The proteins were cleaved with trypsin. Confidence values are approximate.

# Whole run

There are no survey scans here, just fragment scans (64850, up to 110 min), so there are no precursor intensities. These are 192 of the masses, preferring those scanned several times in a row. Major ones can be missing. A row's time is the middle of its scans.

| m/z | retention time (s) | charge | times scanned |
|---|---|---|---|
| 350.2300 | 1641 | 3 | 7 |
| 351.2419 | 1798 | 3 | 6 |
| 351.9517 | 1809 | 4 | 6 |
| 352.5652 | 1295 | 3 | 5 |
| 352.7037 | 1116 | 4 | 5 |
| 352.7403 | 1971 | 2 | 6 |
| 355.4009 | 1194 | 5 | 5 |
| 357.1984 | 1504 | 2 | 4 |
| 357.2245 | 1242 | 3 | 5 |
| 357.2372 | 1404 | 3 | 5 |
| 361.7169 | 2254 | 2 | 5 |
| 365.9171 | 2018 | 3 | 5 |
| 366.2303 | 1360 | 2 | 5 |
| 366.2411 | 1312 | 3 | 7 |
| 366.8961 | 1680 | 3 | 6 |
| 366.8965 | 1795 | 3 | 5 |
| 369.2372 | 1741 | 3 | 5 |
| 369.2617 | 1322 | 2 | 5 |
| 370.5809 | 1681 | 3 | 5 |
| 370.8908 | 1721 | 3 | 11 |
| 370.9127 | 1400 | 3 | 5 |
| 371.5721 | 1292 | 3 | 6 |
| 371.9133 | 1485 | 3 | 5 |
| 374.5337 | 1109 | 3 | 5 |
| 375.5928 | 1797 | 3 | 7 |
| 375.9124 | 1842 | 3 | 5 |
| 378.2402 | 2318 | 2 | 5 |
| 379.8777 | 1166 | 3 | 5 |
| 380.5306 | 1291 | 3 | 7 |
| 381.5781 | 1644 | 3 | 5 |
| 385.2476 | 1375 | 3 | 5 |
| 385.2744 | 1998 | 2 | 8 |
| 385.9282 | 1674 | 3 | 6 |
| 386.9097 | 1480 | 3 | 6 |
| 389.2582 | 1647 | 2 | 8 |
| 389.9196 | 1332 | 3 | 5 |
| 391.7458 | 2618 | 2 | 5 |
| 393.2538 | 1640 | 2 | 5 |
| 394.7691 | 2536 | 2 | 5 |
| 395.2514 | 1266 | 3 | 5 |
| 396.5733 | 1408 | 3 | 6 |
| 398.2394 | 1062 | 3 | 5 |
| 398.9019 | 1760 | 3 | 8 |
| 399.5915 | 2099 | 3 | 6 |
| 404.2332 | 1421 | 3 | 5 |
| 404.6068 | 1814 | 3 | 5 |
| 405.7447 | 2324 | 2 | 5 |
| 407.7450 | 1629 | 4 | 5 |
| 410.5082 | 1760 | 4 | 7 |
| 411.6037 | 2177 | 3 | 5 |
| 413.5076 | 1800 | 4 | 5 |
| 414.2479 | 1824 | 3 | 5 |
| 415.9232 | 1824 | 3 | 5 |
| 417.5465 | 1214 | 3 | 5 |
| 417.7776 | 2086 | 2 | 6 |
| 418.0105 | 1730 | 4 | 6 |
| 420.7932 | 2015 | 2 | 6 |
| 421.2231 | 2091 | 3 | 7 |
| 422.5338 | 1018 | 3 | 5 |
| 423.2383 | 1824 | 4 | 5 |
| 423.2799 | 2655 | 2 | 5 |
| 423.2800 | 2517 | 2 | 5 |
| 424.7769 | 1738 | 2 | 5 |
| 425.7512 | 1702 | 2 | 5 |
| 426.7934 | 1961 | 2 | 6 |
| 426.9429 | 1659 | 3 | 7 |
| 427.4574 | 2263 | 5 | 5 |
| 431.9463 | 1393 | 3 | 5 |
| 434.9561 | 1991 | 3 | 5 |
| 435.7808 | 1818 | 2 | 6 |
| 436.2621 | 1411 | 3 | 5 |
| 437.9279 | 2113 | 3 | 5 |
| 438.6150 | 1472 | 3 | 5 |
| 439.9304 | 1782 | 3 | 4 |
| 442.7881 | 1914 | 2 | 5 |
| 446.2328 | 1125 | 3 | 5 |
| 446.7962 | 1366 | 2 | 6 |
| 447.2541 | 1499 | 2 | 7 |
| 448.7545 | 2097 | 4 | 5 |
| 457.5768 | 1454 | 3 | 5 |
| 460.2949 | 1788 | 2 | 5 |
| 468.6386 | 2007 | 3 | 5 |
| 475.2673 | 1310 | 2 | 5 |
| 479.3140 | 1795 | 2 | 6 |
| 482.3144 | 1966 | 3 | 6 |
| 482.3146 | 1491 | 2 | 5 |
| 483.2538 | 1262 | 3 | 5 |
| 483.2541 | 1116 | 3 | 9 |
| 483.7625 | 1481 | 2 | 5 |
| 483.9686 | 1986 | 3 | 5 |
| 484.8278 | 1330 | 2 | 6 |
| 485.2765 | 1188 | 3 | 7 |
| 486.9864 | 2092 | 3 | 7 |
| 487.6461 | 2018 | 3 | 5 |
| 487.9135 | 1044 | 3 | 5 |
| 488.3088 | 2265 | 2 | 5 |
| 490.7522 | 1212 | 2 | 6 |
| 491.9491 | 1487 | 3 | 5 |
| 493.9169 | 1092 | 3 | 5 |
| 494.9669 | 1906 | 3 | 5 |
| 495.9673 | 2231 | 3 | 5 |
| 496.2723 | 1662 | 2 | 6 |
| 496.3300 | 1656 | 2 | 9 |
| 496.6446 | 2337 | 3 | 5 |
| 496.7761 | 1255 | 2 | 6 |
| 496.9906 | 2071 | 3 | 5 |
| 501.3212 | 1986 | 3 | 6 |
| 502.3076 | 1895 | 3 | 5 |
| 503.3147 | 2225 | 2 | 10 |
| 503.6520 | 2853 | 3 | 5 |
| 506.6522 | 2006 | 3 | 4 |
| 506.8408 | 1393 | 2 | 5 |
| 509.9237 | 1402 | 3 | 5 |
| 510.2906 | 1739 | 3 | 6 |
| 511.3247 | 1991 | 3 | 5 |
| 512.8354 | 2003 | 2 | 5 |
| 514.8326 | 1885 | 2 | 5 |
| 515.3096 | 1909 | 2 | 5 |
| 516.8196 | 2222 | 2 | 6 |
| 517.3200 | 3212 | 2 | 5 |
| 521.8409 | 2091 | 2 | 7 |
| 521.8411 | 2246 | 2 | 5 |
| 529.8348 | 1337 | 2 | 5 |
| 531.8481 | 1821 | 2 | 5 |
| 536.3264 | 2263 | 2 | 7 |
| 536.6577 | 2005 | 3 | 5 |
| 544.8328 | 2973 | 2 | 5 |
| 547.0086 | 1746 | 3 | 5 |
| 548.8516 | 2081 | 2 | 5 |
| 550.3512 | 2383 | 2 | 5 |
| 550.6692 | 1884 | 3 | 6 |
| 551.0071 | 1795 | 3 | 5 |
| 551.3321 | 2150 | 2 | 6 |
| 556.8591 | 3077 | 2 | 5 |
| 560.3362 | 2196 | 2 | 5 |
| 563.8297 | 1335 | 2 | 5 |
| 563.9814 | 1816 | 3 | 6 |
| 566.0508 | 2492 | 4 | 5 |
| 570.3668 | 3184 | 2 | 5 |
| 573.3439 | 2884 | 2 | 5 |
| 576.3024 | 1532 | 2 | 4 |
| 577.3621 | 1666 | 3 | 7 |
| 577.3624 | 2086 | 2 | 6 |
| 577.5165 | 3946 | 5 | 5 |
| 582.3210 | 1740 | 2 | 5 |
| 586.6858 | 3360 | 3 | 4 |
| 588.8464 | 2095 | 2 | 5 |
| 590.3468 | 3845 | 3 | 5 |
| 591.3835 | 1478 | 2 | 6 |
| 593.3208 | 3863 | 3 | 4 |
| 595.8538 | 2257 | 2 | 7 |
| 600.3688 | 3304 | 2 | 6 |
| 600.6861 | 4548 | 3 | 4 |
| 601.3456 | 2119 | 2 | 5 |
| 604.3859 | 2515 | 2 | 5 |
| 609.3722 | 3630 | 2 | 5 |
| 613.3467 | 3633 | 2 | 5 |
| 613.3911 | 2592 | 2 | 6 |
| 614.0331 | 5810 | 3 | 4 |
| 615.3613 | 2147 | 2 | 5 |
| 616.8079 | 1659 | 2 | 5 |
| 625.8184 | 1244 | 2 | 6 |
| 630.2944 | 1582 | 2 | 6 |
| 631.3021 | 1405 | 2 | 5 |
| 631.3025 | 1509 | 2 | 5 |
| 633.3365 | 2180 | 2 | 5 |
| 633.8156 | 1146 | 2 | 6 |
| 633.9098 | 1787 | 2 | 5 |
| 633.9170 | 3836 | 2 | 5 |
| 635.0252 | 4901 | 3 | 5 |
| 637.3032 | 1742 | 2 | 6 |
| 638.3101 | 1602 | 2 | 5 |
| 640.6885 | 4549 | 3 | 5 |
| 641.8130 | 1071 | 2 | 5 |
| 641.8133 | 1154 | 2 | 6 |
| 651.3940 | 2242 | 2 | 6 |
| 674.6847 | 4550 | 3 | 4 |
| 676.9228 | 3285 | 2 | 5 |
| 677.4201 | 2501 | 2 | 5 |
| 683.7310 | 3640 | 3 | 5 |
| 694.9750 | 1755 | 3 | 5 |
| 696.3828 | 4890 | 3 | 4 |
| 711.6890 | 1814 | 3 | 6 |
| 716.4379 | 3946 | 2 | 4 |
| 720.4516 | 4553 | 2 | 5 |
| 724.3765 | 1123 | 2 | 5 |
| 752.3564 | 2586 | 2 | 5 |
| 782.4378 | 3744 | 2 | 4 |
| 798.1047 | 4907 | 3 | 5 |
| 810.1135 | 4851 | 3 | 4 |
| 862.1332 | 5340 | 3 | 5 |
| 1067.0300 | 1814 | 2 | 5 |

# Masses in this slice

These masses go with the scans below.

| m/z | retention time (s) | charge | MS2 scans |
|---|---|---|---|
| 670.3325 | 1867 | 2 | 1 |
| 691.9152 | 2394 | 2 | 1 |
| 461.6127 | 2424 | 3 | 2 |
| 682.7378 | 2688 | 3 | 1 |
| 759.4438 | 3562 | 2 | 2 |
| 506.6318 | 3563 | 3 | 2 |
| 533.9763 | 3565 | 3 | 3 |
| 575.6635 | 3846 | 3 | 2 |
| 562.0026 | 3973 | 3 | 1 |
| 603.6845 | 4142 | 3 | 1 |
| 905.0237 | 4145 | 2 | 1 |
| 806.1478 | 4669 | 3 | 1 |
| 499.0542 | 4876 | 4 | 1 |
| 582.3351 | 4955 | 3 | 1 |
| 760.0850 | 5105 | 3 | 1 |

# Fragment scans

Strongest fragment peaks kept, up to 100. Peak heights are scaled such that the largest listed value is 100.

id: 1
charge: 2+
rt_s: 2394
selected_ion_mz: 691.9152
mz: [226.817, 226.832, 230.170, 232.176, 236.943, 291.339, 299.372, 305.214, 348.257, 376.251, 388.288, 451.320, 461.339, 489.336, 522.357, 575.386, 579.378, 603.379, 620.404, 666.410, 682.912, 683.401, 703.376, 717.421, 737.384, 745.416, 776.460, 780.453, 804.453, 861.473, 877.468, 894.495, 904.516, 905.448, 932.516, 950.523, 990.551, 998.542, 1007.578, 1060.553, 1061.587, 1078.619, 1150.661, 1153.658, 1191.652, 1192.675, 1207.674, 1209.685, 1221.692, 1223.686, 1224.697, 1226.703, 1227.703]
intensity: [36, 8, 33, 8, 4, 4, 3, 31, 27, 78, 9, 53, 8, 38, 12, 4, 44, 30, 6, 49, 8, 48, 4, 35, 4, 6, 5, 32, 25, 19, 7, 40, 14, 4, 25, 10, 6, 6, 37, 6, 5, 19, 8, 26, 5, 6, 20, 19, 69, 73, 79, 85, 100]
Possible identities:
- [TMTpro]-ALNNSGAK[TMTpro] (high, 99%)
Annotated peaks: 305.214 = intact tag; 348.257 = a1; 376.251 = b1; 451.320 = y1; 461.339 = a2; 489.336 = b2; 522.357 = y2; 575.386 = a3; 579.378 = y3; 603.379 = b3; 666.410 = y4; 682.912 = p-H2O++; 683.401 = p-NH3++; 717.421 = b4; 776.460 = a5; 780.453 = y5; 804.453 = b5; 861.473 = b6; 877.468 = y6-NH3; 894.495 = y6; 904.516 = a7; 932.516 = b7; 990.551 = y7-NH3; 1007.578 = y7

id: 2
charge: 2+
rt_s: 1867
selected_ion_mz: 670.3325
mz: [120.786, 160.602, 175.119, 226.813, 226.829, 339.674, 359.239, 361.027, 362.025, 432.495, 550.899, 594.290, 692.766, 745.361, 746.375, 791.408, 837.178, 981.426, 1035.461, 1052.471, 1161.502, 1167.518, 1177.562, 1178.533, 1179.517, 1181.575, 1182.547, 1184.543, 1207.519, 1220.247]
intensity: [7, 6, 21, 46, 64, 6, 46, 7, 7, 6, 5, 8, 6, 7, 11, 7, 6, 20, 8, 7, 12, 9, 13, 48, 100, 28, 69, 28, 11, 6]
Possible identities:
- [TMTpro]-C[Carbamidomethyl]ETNGDAIR (fairly high, 95%)
Annotated peaks: 175.119 = y1; 359.239 = y3; 594.290 = b2; 746.375 = y7; 981.426 = b6; 1052.471 = b7

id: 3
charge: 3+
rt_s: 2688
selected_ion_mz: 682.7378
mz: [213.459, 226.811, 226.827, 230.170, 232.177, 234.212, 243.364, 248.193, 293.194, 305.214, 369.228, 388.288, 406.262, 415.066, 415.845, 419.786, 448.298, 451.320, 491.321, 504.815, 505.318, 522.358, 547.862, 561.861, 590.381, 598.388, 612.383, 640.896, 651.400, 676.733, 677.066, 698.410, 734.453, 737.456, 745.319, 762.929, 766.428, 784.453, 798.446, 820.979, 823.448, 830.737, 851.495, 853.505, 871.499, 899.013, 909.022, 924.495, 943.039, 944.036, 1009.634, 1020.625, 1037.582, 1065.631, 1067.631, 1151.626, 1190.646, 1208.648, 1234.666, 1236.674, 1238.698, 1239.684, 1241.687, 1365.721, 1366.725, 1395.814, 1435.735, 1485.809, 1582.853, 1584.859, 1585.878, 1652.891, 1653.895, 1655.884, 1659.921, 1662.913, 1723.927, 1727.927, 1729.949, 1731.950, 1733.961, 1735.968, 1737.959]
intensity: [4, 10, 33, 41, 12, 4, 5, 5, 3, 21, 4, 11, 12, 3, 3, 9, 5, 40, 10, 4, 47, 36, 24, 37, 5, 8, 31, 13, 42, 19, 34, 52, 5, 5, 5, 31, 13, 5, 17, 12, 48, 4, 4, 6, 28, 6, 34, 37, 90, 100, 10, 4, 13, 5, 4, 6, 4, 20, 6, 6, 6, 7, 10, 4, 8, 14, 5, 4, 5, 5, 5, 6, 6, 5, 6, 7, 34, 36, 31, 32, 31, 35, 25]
Possible identities:
- [TMTpro]-TK[TMTpro]GNLTGDEAK[TMTpro] (high, 99%)
Annotated peaks: 305.214 = intact tag; 406.262 = b1; 419.786 = b2++; 448.298 = b3++; 451.320 = y1; 505.318 = b4++; 522.358 = y2; 561.861 = b5++; 612.383 = b6++; 640.896 = b7++; 651.400 = y3; 676.733 = p-H2O+++; 677.066 = p-NH3+++; 698.410 = b8++; 762.929 = b9++; 766.428 = y4; 798.446 = b10++; 820.979 = y10++; 823.448 = y5; 924.495 = y6; 1009.634 = b4; 1037.582 = y7; 1151.626 = y8; 1190.646 = y9-H2O; 1208.648 = y9; 1395.814 = b8

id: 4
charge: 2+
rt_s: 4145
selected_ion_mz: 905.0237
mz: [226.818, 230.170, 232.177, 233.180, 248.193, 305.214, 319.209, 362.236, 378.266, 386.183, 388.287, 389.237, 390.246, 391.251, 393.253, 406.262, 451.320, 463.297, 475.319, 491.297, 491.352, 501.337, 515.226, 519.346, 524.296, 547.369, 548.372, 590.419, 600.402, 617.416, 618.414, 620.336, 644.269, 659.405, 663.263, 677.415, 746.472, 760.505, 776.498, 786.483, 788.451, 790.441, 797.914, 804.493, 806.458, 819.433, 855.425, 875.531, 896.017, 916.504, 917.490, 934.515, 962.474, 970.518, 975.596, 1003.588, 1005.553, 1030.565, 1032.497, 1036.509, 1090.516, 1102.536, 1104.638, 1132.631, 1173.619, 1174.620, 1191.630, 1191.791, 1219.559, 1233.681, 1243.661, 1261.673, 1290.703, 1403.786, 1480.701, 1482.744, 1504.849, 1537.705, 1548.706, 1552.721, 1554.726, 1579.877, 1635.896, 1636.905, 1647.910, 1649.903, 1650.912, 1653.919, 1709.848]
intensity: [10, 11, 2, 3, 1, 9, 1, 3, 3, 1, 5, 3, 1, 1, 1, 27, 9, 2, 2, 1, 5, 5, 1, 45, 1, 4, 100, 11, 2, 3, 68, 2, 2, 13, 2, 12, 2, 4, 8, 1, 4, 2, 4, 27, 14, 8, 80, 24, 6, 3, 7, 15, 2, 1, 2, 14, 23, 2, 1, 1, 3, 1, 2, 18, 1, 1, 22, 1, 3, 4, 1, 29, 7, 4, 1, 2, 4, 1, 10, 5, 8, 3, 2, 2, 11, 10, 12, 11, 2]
Possible identities:
- [TMTpro]-TLVWAQEEPK[TMTpro] (high, 99%)
Annotated peaks: 305.214 = intact tag; 378.266 = a1; 386.183 = int. WAQ; 406.262 = b1; 451.320 = y1; 491.352 = a2; 501.337 = b2-H2O; 515.226 = int. WAQE; 519.346 = b2; 548.372 = y2; 590.419 = a3; 600.402 = b3-H2O; 618.414 = b3; 659.405 = y3-H2O; 677.415 = y3; 776.498 = a4; 786.483 = b4-H2O; 788.451 = y4-H2O; 804.493 = b4; 806.458 = y4; 875.531 = b5; 896.017 = p-H2O++; 916.504 = y5-H2O; 917.490 = y5-NH3; 934.515 = y5; 975.596 = a6; 1003.588 = b6; 1005.553 = y6; 1104.638 = a7; 1132.631 = b7; 1173.619 = y7-H2O; 1174.620 = y7-H2O M+1; 1191.630 = y7; 1233.681 = a8; 1243.661 = b8-H2O; 1261.673 = b8; 1290.703 = y8; 1403.786 = y9

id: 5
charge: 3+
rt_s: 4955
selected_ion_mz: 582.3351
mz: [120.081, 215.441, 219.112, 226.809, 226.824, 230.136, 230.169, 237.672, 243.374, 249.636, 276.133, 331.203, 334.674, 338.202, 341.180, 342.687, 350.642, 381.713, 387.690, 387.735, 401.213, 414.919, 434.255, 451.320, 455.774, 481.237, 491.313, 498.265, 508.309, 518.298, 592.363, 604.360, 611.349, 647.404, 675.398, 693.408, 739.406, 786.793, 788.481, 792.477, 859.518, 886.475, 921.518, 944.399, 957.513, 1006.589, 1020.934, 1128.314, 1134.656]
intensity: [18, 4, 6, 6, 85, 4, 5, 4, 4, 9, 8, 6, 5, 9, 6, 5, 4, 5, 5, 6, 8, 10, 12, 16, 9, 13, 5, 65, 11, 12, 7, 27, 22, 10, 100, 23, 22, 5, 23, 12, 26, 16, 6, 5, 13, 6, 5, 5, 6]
Possible identities:
- [TMTpro]-ELGAIAFQLPPER (high, 99%)
Annotated peaks: 120.081 = Imm-F; 219.112 = int. AF; 249.636 = y4++; 276.133 = int. FQ; 401.213 = y3; 434.255 = b1; 481.237 = y4-NH3; 498.265 = y4; 604.360 = b3; 611.349 = y5; 647.404 = a4; 675.398 = b4; 739.406 = y6; 788.481 = b5; 859.518 = b6; 886.475 = y7; 957.513 = y8; 1006.589 = b7

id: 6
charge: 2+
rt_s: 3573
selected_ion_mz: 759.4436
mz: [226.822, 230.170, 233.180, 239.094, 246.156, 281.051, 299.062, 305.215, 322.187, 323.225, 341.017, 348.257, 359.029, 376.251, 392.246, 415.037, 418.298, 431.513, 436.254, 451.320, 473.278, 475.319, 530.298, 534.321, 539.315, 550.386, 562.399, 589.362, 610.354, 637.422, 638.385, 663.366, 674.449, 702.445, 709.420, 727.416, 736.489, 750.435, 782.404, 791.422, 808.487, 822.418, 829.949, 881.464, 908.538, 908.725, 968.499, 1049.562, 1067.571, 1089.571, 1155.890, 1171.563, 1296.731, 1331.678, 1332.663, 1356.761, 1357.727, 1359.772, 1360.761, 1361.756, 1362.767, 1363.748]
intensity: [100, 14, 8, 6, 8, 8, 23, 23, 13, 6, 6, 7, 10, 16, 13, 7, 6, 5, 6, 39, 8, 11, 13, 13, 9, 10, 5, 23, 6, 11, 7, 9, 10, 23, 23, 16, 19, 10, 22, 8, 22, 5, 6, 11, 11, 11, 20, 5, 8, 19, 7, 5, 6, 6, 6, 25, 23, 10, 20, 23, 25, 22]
Possible identities:
- [TMTpro]-SFAGDVSVK[TMTpro] (high, 99%)
Annotated peaks: 305.215 = intact tag; 392.246 = b1; 451.320 = y1; 539.315 = b2; 550.386 = y2; 610.354 = b3; 637.422 = y3; 736.489 = y4; 750.435 = p-H2O++; 782.404 = b5; 881.464 = b6; 908.538 = y6; 968.499 = b7; 1049.562 = b8-H2O; 1067.571 = b8

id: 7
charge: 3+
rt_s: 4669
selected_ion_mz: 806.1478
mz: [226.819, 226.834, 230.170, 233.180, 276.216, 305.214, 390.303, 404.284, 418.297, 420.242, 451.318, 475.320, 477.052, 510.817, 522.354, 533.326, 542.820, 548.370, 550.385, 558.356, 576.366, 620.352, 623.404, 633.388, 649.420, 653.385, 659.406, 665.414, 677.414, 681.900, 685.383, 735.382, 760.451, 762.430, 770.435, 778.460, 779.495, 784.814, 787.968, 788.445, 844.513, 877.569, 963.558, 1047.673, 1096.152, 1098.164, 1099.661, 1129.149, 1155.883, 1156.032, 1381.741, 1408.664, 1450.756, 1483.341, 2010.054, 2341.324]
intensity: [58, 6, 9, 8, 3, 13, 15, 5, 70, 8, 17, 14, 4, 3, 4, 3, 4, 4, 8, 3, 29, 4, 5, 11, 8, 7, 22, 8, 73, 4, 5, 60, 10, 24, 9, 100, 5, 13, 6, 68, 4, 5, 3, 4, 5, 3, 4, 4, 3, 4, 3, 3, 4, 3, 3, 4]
Possible identities:
- [TMTpro]-K[TMTpro]M[Oxidation]AEGIDGLVLDVK[TMTpro] (fairly high, 90%)
Annotated peaks: 305.214 = intact tag; 451.318 = y1; 542.820 = b4++; 550.385 = y2; 665.414 = y3; 685.383 = b7++; 770.435 = b9++; 784.814 = p-CH4SO+++; 877.569 = y5; 1047.673 = y7

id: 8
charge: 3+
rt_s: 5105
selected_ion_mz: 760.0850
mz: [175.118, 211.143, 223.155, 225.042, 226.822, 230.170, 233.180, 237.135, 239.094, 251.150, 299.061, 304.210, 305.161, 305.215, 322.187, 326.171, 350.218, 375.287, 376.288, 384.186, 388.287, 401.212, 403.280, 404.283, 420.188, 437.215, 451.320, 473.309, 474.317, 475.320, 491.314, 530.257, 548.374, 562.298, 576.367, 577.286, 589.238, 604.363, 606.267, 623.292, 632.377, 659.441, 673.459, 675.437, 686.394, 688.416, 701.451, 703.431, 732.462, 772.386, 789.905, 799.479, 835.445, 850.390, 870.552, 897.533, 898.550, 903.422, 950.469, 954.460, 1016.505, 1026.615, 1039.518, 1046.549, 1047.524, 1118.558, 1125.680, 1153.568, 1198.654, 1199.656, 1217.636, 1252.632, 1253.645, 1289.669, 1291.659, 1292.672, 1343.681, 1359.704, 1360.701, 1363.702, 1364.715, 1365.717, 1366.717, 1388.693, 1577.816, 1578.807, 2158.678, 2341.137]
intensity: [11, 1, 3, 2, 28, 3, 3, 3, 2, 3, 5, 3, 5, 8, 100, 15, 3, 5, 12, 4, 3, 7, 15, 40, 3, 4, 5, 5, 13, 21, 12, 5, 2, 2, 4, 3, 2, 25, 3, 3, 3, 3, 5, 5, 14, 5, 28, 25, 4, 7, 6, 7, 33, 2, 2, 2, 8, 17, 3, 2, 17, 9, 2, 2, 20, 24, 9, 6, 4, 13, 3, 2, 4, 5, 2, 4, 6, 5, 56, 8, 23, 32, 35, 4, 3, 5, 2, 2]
Possible identities:
- [TMTpro]-VSPLPLDVHLMIEEPER (fairly high, 90%)
- [TMTpro]-VSPIPLDVHLMIEEPER (very low, 5%)
These differ only by I and L, which have the same mass.
Annotated peaks, assuming the first: 175.118 = y1; 305.215 = intact tag; 326.171 = int. PLD; 350.218 = int. VHL; 376.288 = a1; 384.186 = y3-NH3; 401.212 = y3; 404.283 = b1; 491.314 = b2; 530.257 = y4; 562.298 = int. PLDVH; 577.286 = y9++; 673.459 = a4; 688.416 = b10++; 701.451 = b4; 772.386 = y6; 903.422 = y7; 1016.505 = y8; 1026.615 = b7; 1125.680 = b8; 1153.568 = y9; 1252.632 = y10

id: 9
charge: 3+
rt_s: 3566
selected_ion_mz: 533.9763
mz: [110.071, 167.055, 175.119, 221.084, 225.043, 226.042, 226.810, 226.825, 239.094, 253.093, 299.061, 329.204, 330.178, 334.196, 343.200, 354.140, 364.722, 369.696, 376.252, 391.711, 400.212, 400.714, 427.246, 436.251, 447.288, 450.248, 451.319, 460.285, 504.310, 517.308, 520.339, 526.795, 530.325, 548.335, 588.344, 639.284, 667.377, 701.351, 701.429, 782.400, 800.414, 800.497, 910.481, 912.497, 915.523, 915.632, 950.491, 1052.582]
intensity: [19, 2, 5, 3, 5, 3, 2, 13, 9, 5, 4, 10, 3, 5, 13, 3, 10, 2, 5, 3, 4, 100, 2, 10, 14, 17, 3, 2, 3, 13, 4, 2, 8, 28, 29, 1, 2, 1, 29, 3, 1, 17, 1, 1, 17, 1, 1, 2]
Possible identities:
- [TMTpro]-AATHDVLAGLTAR (high, 99%)
Annotated peaks: 110.071 = Imm-H; 175.119 = y1; 253.093 = int. HD; 330.178 = y3-NH3; 334.196 = b4-H2O++; 343.200 = b4++; 354.140 = int. THD; 376.252 = b1; 391.711 = b5-H2O++; 400.714 = b5++; 447.288 = b2; 450.248 = b6++; 460.285 = y4; 517.308 = y5; 520.339 = a3; 526.795 = y10++; 530.325 = b3-H2O; 548.335 = b3; 588.344 = y6; 667.377 = b4-H2O; 701.429 = y7; 800.414 = b5; 800.497 = y8; 915.523 = y9; 1052.582 = y10

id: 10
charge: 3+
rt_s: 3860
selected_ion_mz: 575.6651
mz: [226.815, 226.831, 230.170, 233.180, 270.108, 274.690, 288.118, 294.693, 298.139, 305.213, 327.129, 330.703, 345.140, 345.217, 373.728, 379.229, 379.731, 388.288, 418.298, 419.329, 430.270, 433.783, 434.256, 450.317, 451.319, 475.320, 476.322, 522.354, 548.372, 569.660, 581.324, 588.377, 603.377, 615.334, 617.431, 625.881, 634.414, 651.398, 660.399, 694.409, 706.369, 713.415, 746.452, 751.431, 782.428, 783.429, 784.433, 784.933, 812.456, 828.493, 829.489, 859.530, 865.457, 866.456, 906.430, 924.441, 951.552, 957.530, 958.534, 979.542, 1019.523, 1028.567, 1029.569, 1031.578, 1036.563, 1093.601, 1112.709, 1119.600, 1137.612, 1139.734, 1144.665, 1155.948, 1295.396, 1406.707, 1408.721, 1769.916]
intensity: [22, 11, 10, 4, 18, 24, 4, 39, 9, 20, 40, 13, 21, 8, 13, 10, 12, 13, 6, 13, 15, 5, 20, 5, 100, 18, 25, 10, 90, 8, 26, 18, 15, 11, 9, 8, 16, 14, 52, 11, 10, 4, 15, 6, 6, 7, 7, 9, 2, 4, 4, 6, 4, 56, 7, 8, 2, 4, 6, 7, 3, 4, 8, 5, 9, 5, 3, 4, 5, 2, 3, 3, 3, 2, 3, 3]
Possible identities:
- [TMTpro]-EFLGDIGTHK[TMTpro] (high, 99%)
Annotated peaks: 294.693 = y2++; 305.213 = intact tag; 345.217 = y3++; 373.728 = y4++; 430.270 = y5++; 434.256 = b1; 451.319 = y1; 569.660 = p-H2O+++; 581.324 = b2; 588.377 = y2; 694.409 = b3; 746.452 = y4; 751.431 = b4; 859.530 = y5; 866.456 = b5; 951.552 = a6; 957.530 = y6-NH3; 979.542 = b6; 1031.578 = y7; 1036.563 = b7; 1119.600 = b8-H2O; 1137.612 = b8; 1144.665 = y8

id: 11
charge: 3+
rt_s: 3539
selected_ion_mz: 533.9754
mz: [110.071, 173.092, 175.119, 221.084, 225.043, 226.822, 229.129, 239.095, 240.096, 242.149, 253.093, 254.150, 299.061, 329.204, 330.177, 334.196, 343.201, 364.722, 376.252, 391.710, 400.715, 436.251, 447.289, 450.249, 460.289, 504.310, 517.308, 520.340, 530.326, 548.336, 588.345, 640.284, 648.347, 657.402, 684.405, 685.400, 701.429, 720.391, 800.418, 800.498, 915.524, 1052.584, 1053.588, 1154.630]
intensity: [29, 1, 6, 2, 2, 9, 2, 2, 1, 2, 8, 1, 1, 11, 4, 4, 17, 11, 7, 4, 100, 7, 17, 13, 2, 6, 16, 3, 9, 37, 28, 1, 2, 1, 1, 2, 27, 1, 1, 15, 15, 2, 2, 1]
Same precursor as scan 9 and at about the same time. Recurring here: that scan's y1, y4, y5, y6, y7, y8, y9 and y10.
Possible identities:
- [TMTpro]-AATHDVLAGLTAR (high, 99%)
Annotated peaks: 110.071 = Imm-H; 173.092 = int. AT; 175.119 = y1; 229.129 = y2-NH3; 242.149 = int. LAG; 253.093 = int. HD; 330.177 = y3-NH3; 334.196 = b4-H2O++; 343.201 = b4++; 376.252 = b1; 391.710 = b5-H2O++; 400.715 = b5++; 447.289 = b2; 450.249 = b6++; 460.289 = y4; 517.308 = y5; 520.340 = a3; 530.326 = b3-H2O; 548.336 = b3; 588.345 = y6; 657.402 = a4; 684.405 = y7-NH3; 685.400 = b4; 701.429 = y7; 800.418 = b5; 800.498 = y8; 915.524 = y9; 1052.584 = y10; 1053.588 = y10 M+1

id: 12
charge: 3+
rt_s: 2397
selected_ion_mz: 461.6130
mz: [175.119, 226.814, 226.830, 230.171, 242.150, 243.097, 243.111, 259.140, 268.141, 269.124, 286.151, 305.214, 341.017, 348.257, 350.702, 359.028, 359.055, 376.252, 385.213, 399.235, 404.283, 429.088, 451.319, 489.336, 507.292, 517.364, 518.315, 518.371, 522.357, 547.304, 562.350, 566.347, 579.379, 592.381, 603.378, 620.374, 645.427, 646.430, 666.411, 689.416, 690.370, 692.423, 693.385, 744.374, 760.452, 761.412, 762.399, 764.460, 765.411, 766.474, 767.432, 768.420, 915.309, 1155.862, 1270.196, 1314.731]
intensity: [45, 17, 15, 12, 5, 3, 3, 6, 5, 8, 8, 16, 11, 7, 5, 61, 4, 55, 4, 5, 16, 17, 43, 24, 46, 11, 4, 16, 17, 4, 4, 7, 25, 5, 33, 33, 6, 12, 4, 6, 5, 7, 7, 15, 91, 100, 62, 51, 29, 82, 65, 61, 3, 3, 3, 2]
Same neutral mass as scan 1, in a different charge state and at about the same time. The peaks in common include that scan's b1, b2, b3, y1, y2, y3 and y4.
Possible identities:
- [TMTpro]-ALNNSGAK[TMTpro] (high, 99%)
Annotated peaks: 305.214 = intact tag; 348.257 = a1; 376.252 = b1; 451.319 = y1; 489.336 = b2; 522.357 = y2; 562.350 = y3-NH3; 579.379 = y3; 603.378 = b3; 666.411 = y4

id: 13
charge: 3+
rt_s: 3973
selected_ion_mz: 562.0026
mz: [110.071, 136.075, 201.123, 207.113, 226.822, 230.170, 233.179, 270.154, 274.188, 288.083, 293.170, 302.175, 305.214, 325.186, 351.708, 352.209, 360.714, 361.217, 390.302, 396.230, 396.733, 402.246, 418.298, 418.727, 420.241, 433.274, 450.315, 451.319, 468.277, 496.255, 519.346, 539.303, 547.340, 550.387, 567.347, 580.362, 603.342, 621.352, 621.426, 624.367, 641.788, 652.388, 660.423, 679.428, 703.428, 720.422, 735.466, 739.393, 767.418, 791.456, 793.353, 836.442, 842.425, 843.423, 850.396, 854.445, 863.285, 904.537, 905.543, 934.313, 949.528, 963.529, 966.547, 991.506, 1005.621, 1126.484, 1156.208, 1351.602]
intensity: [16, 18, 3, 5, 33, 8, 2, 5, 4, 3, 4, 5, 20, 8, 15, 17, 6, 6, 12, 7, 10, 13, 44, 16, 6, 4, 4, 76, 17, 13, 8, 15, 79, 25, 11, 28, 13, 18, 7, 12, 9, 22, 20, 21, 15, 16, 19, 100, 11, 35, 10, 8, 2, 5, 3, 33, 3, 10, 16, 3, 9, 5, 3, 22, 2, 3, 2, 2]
Possible identities:
- [TMTpro]-YVGDPINAVK[TMTpro] (high, 99%)
Annotated peaks: 136.075 = Imm-Y; 305.214 = intact tag; 325.186 = int. PIN; 451.319 = y1; 468.277 = b1; 550.387 = y2; 567.347 = b2; 621.426 = y3; 624.367 = b3; 735.466 = y4; 739.393 = b4; 836.442 = b5; 949.528 = b6
Another precursor seems to contribute: [TMTpro]-QSTVALVVEK[TMTpro], 3+, precursor 561.35. Ions: 580.362 = y2; 621.352 = b3; 679.428 = y3; 720.422 = b4; 791.456 = b5; 904.537 = b6

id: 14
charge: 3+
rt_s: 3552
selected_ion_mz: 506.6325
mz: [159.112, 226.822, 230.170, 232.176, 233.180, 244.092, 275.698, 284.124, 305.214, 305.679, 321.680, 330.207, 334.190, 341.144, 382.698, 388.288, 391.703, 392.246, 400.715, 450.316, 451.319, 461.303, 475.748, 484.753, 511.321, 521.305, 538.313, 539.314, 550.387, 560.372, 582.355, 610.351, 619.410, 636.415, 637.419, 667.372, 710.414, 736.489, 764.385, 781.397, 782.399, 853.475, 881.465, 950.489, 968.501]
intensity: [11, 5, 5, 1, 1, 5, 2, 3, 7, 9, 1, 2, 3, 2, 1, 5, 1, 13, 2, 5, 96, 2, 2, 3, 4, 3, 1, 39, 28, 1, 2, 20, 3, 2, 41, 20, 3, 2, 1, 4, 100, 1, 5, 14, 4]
The same neutral mass as scan 6, at another charge and at about the same time. Recurring here: scan 6's b3, b5, b6, b7, y1, y2, y3 and y4.
Possible identities:
- [TMTpro]-SFAGDVSVK[TMTpro] (high, 99%)
Annotated peaks: 244.092 = int. AGD; 275.698 = y2++; 305.214 = intact tag; 392.246 = b1; 451.319 = y1; 511.321 = a2; 521.305 = b2-H2O; 539.314 = b2; 550.387 = y2; 582.355 = a3; 610.351 = b3; 619.410 = y3-H2O; 637.419 = y3; 667.372 = b4; 736.489 = y4; 764.385 = b5-H2O; 782.399 = b5; 853.475 = a6; 881.465 = b6; 950.489 = b7-H2O; 968.501 = b7

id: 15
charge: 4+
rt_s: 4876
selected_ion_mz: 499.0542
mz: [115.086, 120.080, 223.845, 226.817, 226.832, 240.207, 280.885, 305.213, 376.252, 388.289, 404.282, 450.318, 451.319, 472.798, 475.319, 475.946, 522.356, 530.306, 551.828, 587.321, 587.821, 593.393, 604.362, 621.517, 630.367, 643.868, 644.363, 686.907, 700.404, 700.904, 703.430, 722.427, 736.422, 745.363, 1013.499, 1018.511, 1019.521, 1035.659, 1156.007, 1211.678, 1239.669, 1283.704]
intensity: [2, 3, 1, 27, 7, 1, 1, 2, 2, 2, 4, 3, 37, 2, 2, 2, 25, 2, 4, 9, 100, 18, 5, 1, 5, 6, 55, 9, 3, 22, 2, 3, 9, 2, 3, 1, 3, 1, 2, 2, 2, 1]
Possible identities:
- [TMTpro]-VAEALRDDLLAAK[TMTpro] (high, 99%)
Annotated peaks: 305.213 = intact tag; 404.282 = b1; 451.319 = y1; 472.798 = b6++; 475.319 = b2; 522.356 = y2; 530.306 = b7++; 587.821 = b8++; 593.393 = y3; 604.362 = b3; 644.363 = b9++; 686.907 = y10-NH3++; 700.904 = b10++; 736.422 = b11++

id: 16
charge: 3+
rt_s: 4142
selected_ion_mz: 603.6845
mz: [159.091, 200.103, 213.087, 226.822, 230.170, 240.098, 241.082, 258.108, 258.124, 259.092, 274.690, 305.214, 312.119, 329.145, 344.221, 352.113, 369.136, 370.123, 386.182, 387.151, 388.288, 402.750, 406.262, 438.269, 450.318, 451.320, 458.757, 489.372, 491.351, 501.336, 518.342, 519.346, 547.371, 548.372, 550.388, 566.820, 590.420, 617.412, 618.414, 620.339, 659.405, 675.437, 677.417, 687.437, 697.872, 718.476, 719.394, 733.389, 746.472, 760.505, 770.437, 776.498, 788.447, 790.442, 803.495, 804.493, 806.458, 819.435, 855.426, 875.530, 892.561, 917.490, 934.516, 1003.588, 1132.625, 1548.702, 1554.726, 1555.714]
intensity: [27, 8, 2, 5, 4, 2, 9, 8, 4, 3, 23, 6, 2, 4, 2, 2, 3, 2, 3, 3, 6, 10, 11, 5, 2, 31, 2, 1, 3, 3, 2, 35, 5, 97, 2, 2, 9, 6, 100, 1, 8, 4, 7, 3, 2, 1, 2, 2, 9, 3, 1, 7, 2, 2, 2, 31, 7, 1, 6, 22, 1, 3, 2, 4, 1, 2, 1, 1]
Same neutral mass as scan 4, in a different charge state and at about the same time. Shared peaks include that scan's b5, b6, b7, y1, y2, y3, y4 and y5.
Possible identities:
- [TMTpro]-TLVWAQEEPK[TMTpro] (high, 99%)
Annotated peaks: 159.091 = Imm-W; 200.103 = int. AQ; 240.098 = int. QE-H2O; 241.082 = int. EE-H2O; 258.108 = int. QE; 258.124 = int. WA; 259.092 = int. EE; 274.690 = y2++; 305.214 = intact tag; 329.145 = int. AQE; 386.182 = int. WAQ; 387.151 = int. QEE; 406.262 = b1; 451.320 = y1; 458.757 = y5-H2O++; 491.351 = a2; 501.336 = b2-H2O; 519.346 = b2; 548.372 = y2; 590.420 = a3; 618.414 = b3; 659.405 = y3-H2O; 677.417 = y3; 776.498 = a4; 788.447 = y4-H2O; 804.493 = b4; 806.458 = y4; 875.530 = b5; 917.490 = y5-NH3; 934.516 = y5; 1003.588 = b6; 1132.625 = b7

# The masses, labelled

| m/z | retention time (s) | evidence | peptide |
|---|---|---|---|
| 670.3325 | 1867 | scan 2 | [TMTpro]-C[Carbamidomethyl]ETNGDAIR |
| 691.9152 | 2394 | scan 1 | [TMTpro]-ALNNSGAK[TMTpro] |
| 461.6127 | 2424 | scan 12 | [TMTpro]-ALNNSGAK[TMTpro] |
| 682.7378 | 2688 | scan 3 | [TMTpro]-TK[TMTpro]GNLTGDEAK[TMTpro] |
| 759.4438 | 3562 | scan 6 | [TMTpro]-SFAGDVSVK[TMTpro] |
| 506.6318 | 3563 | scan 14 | [TMTpro]-SFAGDVSVK[TMTpro] |
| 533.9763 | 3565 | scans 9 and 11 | [TMTpro]-AATHDVLAGLTAR |
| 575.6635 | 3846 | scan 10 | [TMTpro]-EFLGDIGTHK[TMTpro] |
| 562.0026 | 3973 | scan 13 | [TMTpro]-YVGDPINAVK[TMTpro] |
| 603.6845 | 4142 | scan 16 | [TMTpro]-TLVWAQEEPK[TMTpro] |
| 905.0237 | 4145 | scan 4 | [TMTpro]-TLVWAQEEPK[TMTpro] |
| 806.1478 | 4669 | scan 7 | [TMTpro]-K[TMTpro]M[Oxidation]AEGIDGLVLDVK[TMTpro] |
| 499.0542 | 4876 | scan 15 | [TMTpro]-VAEALRDDLLAAK[TMTpro] |
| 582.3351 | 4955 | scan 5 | [TMTpro]-ELGAIAFQLPPER |
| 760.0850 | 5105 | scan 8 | [TMTpro]-VSPLPLDVHLMIEEPER |